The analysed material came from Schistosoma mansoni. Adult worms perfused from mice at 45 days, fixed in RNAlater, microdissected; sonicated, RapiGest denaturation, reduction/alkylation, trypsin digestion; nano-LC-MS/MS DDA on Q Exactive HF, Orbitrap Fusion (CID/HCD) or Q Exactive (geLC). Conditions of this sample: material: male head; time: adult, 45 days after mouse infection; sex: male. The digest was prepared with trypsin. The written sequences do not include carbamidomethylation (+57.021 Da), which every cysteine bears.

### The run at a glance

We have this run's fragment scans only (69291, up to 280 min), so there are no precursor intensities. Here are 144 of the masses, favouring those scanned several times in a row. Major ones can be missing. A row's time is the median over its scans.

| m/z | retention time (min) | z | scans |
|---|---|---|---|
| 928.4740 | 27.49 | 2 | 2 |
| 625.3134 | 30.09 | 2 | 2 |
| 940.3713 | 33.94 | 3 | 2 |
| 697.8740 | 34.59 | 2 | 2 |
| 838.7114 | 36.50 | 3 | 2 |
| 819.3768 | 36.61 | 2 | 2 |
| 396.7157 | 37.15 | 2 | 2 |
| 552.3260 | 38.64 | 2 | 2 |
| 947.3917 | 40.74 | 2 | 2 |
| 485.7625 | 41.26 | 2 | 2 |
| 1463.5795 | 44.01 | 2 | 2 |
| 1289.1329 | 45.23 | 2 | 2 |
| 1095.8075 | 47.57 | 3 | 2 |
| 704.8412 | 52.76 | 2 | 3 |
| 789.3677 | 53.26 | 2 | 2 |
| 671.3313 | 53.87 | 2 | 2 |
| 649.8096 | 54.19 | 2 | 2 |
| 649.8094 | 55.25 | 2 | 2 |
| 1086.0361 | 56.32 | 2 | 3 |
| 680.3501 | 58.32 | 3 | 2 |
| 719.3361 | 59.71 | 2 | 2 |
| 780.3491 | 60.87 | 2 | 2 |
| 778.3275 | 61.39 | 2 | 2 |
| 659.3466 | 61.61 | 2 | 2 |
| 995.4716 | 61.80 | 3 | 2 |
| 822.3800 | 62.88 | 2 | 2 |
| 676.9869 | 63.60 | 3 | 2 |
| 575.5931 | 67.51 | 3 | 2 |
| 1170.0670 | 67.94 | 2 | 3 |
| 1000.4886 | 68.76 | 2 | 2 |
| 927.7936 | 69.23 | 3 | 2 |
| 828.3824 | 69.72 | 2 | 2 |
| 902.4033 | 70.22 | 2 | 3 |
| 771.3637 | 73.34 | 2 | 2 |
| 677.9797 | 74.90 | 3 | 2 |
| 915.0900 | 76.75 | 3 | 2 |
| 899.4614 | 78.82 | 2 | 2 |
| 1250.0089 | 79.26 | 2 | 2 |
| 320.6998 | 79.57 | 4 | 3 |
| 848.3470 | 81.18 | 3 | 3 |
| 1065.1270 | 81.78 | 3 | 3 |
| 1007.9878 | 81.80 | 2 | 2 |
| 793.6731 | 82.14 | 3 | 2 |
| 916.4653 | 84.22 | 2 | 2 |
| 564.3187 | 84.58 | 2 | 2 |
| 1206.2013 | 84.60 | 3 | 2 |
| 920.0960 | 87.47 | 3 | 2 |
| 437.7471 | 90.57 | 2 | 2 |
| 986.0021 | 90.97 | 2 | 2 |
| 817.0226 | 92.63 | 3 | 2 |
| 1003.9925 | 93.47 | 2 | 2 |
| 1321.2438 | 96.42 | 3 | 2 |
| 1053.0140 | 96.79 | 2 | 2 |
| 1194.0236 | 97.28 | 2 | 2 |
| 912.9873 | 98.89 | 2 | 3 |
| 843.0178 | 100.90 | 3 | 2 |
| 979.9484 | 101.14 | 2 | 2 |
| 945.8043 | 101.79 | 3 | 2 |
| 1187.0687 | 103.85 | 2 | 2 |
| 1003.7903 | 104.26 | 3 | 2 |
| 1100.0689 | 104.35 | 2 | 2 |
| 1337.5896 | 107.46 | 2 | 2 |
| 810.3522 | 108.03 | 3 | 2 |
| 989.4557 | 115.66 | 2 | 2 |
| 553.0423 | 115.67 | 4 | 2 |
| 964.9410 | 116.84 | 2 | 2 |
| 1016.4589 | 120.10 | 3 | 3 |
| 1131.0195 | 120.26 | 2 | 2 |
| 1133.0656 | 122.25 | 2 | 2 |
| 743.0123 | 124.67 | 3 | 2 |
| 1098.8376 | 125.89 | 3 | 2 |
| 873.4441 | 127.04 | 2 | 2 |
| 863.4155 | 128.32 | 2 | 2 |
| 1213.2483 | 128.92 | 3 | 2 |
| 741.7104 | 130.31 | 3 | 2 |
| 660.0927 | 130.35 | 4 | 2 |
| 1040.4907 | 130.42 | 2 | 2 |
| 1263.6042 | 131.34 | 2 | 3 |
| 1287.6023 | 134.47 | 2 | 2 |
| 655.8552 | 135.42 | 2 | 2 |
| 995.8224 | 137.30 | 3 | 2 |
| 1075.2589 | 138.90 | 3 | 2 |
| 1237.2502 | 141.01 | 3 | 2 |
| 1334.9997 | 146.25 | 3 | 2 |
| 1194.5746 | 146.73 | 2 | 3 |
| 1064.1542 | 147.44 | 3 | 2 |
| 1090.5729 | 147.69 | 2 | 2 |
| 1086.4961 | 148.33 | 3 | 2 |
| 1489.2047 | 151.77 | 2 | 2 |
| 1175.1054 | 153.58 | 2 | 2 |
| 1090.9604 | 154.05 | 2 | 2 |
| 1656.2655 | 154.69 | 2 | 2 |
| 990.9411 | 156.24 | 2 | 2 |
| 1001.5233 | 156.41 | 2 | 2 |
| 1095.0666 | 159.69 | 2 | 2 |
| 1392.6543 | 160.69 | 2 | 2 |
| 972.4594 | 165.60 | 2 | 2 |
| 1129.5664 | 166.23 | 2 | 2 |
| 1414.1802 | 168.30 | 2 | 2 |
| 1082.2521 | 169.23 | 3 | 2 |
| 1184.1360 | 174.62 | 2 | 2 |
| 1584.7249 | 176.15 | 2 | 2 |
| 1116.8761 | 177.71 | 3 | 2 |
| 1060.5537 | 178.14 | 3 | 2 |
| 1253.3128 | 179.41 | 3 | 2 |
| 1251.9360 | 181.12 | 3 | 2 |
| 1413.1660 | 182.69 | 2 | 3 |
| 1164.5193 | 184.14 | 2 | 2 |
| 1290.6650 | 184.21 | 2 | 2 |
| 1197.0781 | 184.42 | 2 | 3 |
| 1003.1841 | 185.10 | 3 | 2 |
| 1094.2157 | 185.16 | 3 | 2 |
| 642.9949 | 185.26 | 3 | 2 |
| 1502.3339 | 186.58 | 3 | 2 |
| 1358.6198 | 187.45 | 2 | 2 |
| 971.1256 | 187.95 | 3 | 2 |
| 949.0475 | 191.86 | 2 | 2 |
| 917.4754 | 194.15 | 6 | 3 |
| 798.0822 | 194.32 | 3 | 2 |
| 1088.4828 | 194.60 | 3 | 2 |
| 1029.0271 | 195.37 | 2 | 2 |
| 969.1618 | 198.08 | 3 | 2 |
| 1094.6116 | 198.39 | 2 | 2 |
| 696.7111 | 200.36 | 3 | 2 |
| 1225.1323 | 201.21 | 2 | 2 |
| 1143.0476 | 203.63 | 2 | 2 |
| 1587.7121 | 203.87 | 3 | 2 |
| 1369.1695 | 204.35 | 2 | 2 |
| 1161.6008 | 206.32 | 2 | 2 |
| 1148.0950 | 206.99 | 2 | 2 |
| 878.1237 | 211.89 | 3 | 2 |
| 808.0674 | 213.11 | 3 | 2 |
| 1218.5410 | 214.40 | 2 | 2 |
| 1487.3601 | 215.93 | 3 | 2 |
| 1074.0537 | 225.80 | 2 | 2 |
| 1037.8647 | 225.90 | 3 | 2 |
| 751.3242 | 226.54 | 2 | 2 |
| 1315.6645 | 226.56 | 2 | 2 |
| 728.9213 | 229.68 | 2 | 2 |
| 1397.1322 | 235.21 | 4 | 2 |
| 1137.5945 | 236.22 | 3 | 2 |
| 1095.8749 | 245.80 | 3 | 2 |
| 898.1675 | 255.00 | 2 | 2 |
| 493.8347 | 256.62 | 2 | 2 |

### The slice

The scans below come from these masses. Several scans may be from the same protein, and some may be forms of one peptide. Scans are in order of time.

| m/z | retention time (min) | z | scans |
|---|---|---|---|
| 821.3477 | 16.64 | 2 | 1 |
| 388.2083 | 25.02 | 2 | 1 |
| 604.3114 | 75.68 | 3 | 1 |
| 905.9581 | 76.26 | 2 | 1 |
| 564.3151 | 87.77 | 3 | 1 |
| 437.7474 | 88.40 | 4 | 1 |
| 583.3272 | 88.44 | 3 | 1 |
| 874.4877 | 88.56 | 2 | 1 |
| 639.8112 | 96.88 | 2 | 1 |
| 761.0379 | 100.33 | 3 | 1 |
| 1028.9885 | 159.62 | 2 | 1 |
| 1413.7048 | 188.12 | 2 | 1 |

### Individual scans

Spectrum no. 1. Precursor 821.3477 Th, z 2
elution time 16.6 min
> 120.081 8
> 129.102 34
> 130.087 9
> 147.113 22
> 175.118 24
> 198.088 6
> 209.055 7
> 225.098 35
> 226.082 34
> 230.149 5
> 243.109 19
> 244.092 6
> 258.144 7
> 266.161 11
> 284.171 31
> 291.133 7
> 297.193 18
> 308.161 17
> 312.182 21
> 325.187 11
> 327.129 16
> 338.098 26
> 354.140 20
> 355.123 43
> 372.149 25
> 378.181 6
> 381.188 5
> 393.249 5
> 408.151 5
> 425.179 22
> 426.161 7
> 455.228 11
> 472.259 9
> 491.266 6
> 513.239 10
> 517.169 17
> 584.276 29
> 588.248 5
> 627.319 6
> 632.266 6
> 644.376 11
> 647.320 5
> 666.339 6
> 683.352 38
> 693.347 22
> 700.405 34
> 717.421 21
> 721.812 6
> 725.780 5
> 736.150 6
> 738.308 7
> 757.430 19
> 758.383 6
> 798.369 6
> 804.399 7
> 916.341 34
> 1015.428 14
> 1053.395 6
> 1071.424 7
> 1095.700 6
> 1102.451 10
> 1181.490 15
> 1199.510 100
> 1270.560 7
Candidates, best first:
1) QNEAPSGCDVANDHK (99%)
What each peak is: 129.102 -> y1-H2O | 130.087 -> y1-NH3 | 147.113 -> y1 | 225.098 -> b2-H2O | 226.082 -> b2-NH3 | 243.109 -> b2 | 244.092 -> internal NE | 266.161 -> y2-H2O | 284.171 -> y2 | 354.140 -> b3-H2O | 355.123 -> b3-NH3 | 372.149 -> b3 | 381.188 -> y3-H2O | 425.179 -> b4-H2O | 426.161 -> b4-NH3 | 513.239 -> y4 | 517.169 -> internal PSGCD | 584.276 -> y5 | 683.352 -> y6 | 798.369 -> y7 | 1015.428 -> y9 | 1102.451 -> y10 | 1181.490 -> y11-H2O | 1199.510 -> y11 | 1270.560 -> y12

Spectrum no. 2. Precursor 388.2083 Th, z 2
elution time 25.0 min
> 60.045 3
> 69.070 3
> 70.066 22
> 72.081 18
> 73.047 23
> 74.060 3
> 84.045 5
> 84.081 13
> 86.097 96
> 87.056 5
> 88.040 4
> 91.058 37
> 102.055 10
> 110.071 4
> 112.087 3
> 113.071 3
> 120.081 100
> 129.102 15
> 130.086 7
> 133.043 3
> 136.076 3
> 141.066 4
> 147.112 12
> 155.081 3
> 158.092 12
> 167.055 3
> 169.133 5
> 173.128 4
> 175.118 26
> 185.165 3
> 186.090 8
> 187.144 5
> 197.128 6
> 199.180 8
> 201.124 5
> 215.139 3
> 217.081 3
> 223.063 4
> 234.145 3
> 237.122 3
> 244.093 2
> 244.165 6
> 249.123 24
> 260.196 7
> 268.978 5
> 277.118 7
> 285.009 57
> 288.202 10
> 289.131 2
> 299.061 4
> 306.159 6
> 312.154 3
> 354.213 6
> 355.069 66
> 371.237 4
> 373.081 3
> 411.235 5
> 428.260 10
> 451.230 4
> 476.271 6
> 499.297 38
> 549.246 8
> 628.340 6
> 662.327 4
Candidates, best first:
1) FEAGPVR (99%)
What each peak is: 70.066 -> immonium P | 72.081 -> immonium V | 84.045 -> immonium E-H2O | 102.055 -> immonium E | 112.087 -> immonium R-NH3 | 120.081 -> immonium F | 158.092 -> y1-NH3 | 175.118 -> y1 | 249.123 -> a2 | 277.118 -> b2 | 306.159 -> y6-NH3 2+ | 354.213 -> y3-NH3 | 371.237 -> y3 | 411.235 -> y4-NH3 | 428.260 -> y4 | 499.297 -> y5 | 628.340 -> y6

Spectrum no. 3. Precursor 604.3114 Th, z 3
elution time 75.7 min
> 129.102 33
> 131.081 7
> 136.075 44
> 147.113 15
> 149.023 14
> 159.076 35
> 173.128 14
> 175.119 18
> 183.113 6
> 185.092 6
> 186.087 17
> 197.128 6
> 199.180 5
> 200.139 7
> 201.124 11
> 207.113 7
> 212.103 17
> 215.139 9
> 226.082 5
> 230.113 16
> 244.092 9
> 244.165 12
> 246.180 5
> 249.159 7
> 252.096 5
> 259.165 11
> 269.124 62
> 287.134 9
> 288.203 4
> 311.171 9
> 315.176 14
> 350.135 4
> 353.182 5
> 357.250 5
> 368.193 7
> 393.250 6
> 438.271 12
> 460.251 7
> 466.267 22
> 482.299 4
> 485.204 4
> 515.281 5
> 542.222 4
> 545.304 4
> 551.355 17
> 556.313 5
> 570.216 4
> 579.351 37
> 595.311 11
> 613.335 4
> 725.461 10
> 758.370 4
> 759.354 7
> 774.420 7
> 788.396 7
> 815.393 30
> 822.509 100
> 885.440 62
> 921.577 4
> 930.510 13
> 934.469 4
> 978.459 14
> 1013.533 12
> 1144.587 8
Candidates, best first:
1) QDLPNVMKPNEIQER (99%)
What each peak is: 175.119 -> y1 | 226.082 -> b2-H2O | 244.092 -> b2 | 287.134 -> y2-NH3 | 545.304 -> y4 | 788.396 -> y6 | 885.440 -> y7 | 1013.533 -> y8 | 1144.587 -> y9
Likely co-fragmented peptide: TGAYGYSDFVK/2 at m/z 604.29, with 147.113 -> y1 | 159.076 -> b2 | 230.113 -> b3 | 246.180 -> y2 | 393.250 -> y3 | 595.311 -> y5 | 758.370 -> y6 | 815.393 -> y7 | 978.459 -> y8

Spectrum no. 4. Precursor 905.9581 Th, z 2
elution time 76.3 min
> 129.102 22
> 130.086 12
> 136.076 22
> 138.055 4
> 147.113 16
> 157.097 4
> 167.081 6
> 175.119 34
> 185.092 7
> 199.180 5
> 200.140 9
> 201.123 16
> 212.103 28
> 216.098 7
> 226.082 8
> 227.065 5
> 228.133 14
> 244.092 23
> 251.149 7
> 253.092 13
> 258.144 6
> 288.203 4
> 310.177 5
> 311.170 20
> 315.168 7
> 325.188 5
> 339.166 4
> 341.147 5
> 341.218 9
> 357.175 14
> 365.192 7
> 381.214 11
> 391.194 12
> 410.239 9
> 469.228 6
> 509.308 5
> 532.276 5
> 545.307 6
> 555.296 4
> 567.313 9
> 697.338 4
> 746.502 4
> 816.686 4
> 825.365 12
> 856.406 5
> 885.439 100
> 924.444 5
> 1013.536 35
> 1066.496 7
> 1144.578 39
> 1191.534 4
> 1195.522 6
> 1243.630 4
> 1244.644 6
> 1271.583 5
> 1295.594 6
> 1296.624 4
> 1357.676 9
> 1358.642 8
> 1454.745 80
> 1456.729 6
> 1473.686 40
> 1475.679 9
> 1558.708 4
The same neutral mass as scan 3, at another charge. Recurring here: that scan's b2, y1, y4, y7, y8 and y9.
Candidates, best first:
1) QDLPNVMKPNEIQER (99%)
What each peak is: 175.119 -> y1 | 212.103 -> internal PN | 216.098 -> a2 | 226.082 -> b2-H2O | 227.065 -> b2-NH3 | 244.092 -> b2 | 311.170 -> internal PNV | 325.188 -> internal LPN | 339.166 -> b3-H2O | 341.147 -> internal PNE | 357.175 -> b3 | 545.307 -> y4 | 885.439 -> y7 | 1013.536 -> y8 | 1144.578 -> y9 | 1243.630 -> y10 | 1357.676 -> y11 | 1454.745 -> y12

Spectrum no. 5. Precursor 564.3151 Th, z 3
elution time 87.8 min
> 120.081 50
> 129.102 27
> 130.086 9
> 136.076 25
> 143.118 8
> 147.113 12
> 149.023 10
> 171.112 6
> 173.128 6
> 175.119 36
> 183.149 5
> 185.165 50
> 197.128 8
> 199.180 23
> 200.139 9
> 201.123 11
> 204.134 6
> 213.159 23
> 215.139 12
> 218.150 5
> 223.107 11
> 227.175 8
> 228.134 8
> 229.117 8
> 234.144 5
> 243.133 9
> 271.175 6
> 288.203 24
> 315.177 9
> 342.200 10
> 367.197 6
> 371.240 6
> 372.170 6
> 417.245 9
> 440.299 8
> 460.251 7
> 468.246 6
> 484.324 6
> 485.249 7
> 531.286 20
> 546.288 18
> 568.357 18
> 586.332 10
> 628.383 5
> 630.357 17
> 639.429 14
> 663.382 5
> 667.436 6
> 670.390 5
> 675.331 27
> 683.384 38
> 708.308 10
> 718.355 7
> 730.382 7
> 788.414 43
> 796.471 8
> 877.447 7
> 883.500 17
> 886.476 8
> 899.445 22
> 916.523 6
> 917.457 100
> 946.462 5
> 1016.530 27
Candidates, best first:
1) ILNIESHSLPPNSLR via the M+1 peak (95%)
2) ILN[Deamidated]IESHSLPPNSLR (5%)
The extra dalton could be deamidation or an isotope peak.
What each peak is for the first candidate: 175.119 -> y1 | 199.180 -> a2 | 227.175 -> b2 | 271.175 -> y2-NH3 | 288.203 -> y2 | 342.200 -> y6 2+ | 586.332 -> y5 | 670.390 -> b6 | 683.384 -> y6 | 796.471 -> y7 | 877.447 -> b8-NH3 | 883.500 -> y8

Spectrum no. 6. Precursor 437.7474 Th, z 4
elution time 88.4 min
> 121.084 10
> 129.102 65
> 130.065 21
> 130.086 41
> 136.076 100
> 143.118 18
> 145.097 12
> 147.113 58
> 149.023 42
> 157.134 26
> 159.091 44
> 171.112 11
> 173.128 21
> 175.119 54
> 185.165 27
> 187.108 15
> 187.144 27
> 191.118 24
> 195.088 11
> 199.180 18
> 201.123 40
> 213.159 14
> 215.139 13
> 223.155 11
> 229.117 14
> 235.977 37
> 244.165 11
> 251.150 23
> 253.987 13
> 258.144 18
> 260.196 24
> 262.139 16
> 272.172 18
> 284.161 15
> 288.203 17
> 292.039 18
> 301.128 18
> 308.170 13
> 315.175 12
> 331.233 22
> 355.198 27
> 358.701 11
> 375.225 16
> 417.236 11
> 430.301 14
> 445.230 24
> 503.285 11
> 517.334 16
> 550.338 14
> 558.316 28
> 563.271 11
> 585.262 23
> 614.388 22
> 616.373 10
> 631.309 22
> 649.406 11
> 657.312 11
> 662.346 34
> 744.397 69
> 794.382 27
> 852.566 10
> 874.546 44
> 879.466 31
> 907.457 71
Candidates, best first:
1) LHGHIWYVQPSVAIK (99%)
What each peak is: 129.102 -> y1-H2O | 130.086 -> y1-NH3 | 136.076 -> immonium Y | 147.113 -> y1 | 159.091 -> immonium W | 223.155 -> a2 | 251.150 -> b2 | 258.144 -> internal SVA | 260.196 -> y2 | 284.161 -> internal PSV | 308.170 -> b3 | 331.233 -> y3 | 355.198 -> internal PSVA | 417.236 -> a4 | 430.301 -> y4 | 445.230 -> b4 | 517.334 -> y5 | 558.316 -> b5 | 614.388 -> y6 | 744.397 -> b6 | 879.466 -> a7 | 907.457 -> b7

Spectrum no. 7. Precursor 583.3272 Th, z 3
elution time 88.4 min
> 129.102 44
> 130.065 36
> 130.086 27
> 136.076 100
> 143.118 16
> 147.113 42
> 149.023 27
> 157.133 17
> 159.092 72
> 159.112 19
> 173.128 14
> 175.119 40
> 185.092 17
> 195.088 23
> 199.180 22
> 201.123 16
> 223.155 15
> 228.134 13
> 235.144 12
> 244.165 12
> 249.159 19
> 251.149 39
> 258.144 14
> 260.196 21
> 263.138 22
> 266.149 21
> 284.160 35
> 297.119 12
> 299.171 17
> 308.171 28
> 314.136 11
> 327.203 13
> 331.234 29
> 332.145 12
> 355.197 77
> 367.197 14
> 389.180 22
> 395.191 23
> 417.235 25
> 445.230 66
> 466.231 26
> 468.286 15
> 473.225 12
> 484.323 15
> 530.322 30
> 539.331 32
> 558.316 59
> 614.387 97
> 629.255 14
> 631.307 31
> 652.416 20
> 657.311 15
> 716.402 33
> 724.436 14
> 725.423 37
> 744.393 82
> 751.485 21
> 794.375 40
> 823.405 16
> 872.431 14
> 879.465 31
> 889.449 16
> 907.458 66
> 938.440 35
Same neutral mass as scan 6, in a different charge state and at about the same time. Recurring here: that scan's b4, b5, b6, b7, y1, y2, y3 and y6.
Candidates, best first:
1) LHGHIWYVQPSVAIK (99%)
What each peak is: 129.102 -> y1-H2O | 130.086 -> y1-NH3 | 136.076 -> immonium Y | 147.113 -> y1 | 159.092 -> immonium W | 185.092 -> internal PS | 195.088 -> internal HG | 223.155 -> a2 | 228.134 -> internal VQ | 235.144 -> internal YV-CO | 251.149 -> b2 | 258.144 -> internal SVA | 260.196 -> y2 | 263.138 -> internal YV | 266.149 -> internal PSV-H2O | 284.160 -> internal PSV | 308.171 -> b3 | 331.234 -> y3 | 332.145 -> internal HGH | 355.197 -> internal PSVA | 417.235 -> a4 | 445.230 -> b4 | 530.322 -> a5 | 558.316 -> b5 | 614.387 -> y6 | 716.402 -> a6 | 724.436 -> y7-H2O | 725.423 -> y7-NH3 | 744.393 -> b6 | 879.465 -> a7 | 889.449 -> b7-H2O | 907.458 -> b7

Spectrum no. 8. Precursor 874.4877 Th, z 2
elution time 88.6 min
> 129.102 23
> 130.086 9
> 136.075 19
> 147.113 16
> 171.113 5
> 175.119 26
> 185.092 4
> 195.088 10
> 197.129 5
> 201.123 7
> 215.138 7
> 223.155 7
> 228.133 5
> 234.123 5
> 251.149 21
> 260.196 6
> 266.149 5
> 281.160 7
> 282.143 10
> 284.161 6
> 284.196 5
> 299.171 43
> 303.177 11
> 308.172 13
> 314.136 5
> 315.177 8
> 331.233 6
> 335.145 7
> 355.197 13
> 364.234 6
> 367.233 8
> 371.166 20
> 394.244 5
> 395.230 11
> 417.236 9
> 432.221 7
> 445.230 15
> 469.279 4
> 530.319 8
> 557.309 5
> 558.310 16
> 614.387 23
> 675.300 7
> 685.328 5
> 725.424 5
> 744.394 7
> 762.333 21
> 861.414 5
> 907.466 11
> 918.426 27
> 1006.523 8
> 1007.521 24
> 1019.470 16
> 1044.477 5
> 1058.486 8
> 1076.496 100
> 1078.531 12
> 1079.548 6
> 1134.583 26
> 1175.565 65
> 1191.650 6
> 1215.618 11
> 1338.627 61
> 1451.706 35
Same neutral mass as scan 6, in a different charge state and at about the same time. The peaks in common include that scan's b3, b4, b5, b6, y1, y2, y3 and y6.
Candidates, best first:
1) LHGHIWYVQPSVAIK (99%)
What each peak is: 129.102 -> y1-H2O | 130.086 -> y1-NH3 | 136.075 -> immonium Y | 147.113 -> y1 | 223.155 -> a2 | 251.149 -> b2 | 260.196 -> y2 | 266.149 -> internal PSV-H2O | 284.161 -> internal PSV | 284.196 -> internal VAI | 308.172 -> b3 | 331.233 -> y3 | 355.197 -> internal PSVA | 417.236 -> a4 | 445.230 -> b4 | 530.319 -> a5 | 558.310 -> b5 | 614.387 -> y6 | 725.424 -> y7-NH3 | 744.394 -> b6 | 1006.523 -> b8 | 1134.583 -> b9
Likely co-fragmented peptide: QGILYVGTGVSGGEEGAR/2 at m/z 875.44, with 175.119 -> y1 | 299.171 -> b3 | 303.177 -> y3 | 432.221 -> y4 | 675.300 -> y7 | 762.333 -> y8 | 918.426 -> y10 | 1019.470 -> y11 | 1076.496 -> y12 | 1175.565 -> y13 | 1338.627 -> y14 | 1451.706 -> y15

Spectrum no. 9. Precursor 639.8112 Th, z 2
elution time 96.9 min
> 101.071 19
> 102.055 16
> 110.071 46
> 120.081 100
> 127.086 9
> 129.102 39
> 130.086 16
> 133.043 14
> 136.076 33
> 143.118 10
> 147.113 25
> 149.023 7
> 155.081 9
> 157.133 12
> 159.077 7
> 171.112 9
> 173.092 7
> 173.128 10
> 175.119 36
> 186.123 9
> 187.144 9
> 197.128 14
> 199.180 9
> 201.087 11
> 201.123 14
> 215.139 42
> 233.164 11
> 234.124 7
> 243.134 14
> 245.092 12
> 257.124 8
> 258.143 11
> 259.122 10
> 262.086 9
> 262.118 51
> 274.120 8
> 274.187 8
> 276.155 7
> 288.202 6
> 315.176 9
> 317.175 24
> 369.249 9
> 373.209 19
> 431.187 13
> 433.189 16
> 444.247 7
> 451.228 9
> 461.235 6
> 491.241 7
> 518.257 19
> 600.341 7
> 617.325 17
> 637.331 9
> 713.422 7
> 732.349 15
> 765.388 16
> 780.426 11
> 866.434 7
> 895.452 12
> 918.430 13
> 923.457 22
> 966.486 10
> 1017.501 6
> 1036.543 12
Candidates, best first:
1) FNVWDVGGQEK (99%)
What each peak is: 101.071 -> immonium Q | 102.055 -> immonium E | 120.081 -> immonium F | 129.102 -> y1-H2O | 130.086 -> y1-NH3 | 147.113 -> y1 | 234.124 -> a2 | 245.092 -> b2-NH3 | 258.143 -> y2-H2O | 262.118 -> b2 | 276.155 -> y2 | 461.235 -> y4 | 518.257 -> y5 | 617.325 -> y6 | 732.349 -> y7 | 918.430 -> y8 | 1017.501 -> y9
Likely co-fragmented peptide: EILGTGAFSEVR/2 at m/z 639.84, with 175.119 -> y1 | 243.134 -> b2 | 274.187 -> y2 | 637.331 -> y5 | 765.388 -> y7 | 866.434 -> y8 | 923.457 -> y9 | 1036.543 -> y10

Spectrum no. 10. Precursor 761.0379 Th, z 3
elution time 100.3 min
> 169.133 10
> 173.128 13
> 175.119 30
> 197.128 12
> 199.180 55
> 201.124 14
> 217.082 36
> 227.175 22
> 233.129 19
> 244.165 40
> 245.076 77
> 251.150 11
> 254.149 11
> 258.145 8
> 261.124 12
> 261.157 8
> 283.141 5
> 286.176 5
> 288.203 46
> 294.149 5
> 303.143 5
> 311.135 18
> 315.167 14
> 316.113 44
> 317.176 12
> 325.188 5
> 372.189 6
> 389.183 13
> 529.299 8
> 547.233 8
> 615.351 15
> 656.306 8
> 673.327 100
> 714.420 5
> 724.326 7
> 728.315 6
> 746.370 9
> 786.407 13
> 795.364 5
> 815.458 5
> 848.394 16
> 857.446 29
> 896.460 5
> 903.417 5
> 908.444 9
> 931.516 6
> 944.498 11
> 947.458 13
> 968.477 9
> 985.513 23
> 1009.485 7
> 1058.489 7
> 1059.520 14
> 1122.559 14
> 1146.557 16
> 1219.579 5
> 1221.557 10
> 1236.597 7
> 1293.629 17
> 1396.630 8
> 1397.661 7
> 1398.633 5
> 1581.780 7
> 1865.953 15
Candidates, best first:
1) DEAVTALALCNHQAIPNTEGR via the M+1 peak (99%)
What each peak is: 173.128 -> internal VT-CO | 175.119 -> y1 | 201.124 -> internal VT | 217.082 -> a2 | 245.076 -> b2 | 286.176 -> internal TAL | 316.113 -> b3 | 325.188 -> internal IPN | 656.306 -> y6-NH3 | 673.327 -> y6 | 786.407 -> y7 | 857.446 -> y8 | 968.477 -> y9-NH3 | 985.513 -> y9 | 1122.559 -> y10 | 1219.579 -> y11-NH3 | 1236.597 -> y11 | 1396.630 -> y12

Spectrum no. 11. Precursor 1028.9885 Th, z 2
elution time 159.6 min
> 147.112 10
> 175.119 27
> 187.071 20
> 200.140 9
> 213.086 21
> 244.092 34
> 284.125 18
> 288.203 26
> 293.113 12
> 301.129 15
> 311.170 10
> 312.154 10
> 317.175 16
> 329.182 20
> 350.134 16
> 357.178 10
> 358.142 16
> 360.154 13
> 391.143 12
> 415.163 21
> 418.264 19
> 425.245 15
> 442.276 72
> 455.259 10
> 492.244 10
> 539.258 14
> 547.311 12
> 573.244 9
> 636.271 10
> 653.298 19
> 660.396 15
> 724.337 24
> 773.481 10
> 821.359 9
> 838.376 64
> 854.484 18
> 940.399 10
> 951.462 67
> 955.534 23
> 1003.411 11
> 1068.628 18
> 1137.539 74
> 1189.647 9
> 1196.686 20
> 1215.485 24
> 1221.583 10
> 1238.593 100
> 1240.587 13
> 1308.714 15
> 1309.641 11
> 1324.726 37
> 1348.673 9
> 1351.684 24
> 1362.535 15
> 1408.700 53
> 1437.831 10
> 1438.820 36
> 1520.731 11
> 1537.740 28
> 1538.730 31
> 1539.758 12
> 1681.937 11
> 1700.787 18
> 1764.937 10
Candidates, best first:
1) GEGLYEGLTWLNANYNSR (99%)
What each peak is: 175.119 -> y1 | 187.071 -> b2 | 244.092 -> b3 | 293.113 -> internal YE | 329.182 -> a4 | 350.134 -> internal YEG | 357.178 -> b4 | 539.258 -> y4 | 636.271 -> y5-NH3 | 653.298 -> y5 | 724.337 -> y6 | 821.359 -> y7-NH3 | 838.376 -> y7 | 951.462 -> y8 | 1137.539 -> y9 | 1221.583 -> y10-NH3 | 1238.593 -> y10 | 1351.684 -> y11 | 1408.700 -> y12 | 1520.731 -> y13-NH3 | 1537.740 -> y13 | 1700.787 -> y14
Likely co-fragmented peptide: QVM[Oxidation]GWIQQLTGQNIPLGR/2 at m/z 1028.04, with 442.276 -> y4 | 854.484 -> y8 | 955.534 -> y9 | 1324.726 -> y12

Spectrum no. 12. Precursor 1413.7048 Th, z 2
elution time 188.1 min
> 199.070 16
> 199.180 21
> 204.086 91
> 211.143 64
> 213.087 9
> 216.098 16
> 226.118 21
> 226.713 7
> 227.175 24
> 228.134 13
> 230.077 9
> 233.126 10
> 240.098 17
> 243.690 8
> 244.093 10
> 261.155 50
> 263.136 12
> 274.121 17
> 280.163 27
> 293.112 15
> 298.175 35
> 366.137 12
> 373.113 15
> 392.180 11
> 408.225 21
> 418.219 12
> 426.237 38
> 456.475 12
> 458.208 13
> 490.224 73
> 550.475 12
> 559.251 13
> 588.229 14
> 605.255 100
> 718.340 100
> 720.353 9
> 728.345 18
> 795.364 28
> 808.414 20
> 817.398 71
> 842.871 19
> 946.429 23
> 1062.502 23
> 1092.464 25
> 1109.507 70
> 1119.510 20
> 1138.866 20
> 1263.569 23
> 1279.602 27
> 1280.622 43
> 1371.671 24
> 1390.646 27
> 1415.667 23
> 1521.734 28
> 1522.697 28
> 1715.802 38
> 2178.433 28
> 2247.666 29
Candidates, best first:
1) LIPLSQTSNSTYIEGIYEVIDNDNK (90%)
What each peak is: 199.180 -> a2 | 211.143 -> internal IP | 216.098 -> internal SQ | 227.175 -> b2 | 230.077 -> internal DN | 261.155 -> y2 | 280.163 -> internal PLS-H2O | 293.112 -> internal YE | 298.175 -> internal PLS | 392.180 -> internal YEV | 426.237 -> internal PLSQ | 490.224 -> y4 | 588.229 -> y5-NH3 | 605.255 -> y5 | 718.340 -> y6 | 817.398 -> y7 | 946.429 -> y8 | 1092.464 -> y9-NH3 | 1109.507 -> y9 | 1279.602 -> y11 | 1390.646 -> y12-H2O | 1521.734 -> y13

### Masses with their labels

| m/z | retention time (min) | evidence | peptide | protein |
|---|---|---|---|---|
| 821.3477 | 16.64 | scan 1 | QNEAPSGCDVANDHK | Ras-associating domain-containing protein (A0A3Q0KLT4) |
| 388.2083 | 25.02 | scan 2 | FEAGPVR | Small ribosomal subunit protein eS17 (G4VH80) |
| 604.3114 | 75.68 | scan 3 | QDLPNVMKPNEIQER | ADP-ribosylation factor 6 (A0A5K4FBK7) |
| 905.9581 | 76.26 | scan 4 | QDLPNVMKPNEIQER | ADP-ribosylation factor 6 (A0A5K4FBK7) |
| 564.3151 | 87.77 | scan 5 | ILNIESHSLPPNSLR via the M+1 peak | Ras-associating domain-containing protein (A0A3Q0KLT4) |
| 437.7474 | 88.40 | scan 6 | LHGHIWYVQPSVAIK | ADP-ribosylation factor 6 (A0A5K4FBK7) |
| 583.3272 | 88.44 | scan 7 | LHGHIWYVQPSVAIK | ADP-ribosylation factor 6 (A0A5K4FBK7) |
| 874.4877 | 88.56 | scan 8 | LHGHIWYVQPSVAIK | ADP-ribosylation factor 6 (A0A5K4FBK7) |
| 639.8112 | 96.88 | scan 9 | FNVWDVGGQEK | ADP-ribosylation factor 6 (A0A5K4FBK7) |
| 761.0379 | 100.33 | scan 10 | DEAVTALALCNHQAIPNTEGR via the M+1 peak | Heterogeneous nuclear ribonucleoprotein l (Hnrnp l), putative (C4QB35) |
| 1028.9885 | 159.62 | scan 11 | GEGLYEGLTWLNANYNSR | ADP-ribosylation factor 6 (A0A5K4FBK7) |
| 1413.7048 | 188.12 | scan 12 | LIPLSQTSNSTYIEGIYEVIDNDNK | Ras-associating domain-containing protein (A0A3Q0KLT4) |

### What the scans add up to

- Scans 1, 5 and 12: 3 peptides of Ras-associating domain-containing protein (A0A3Q0KLT4). These scans cover residues 9-23, 104-128 and 171-185 of its 236 residues.
- Scans 3, 4, 6, 7, 8, 9 and 11: 4 peptides of ADP-ribosylation factor 6 (A0A5K4FBK7). These scans cover residues 59-69, 124-138 and 144-176 of its 176 residues.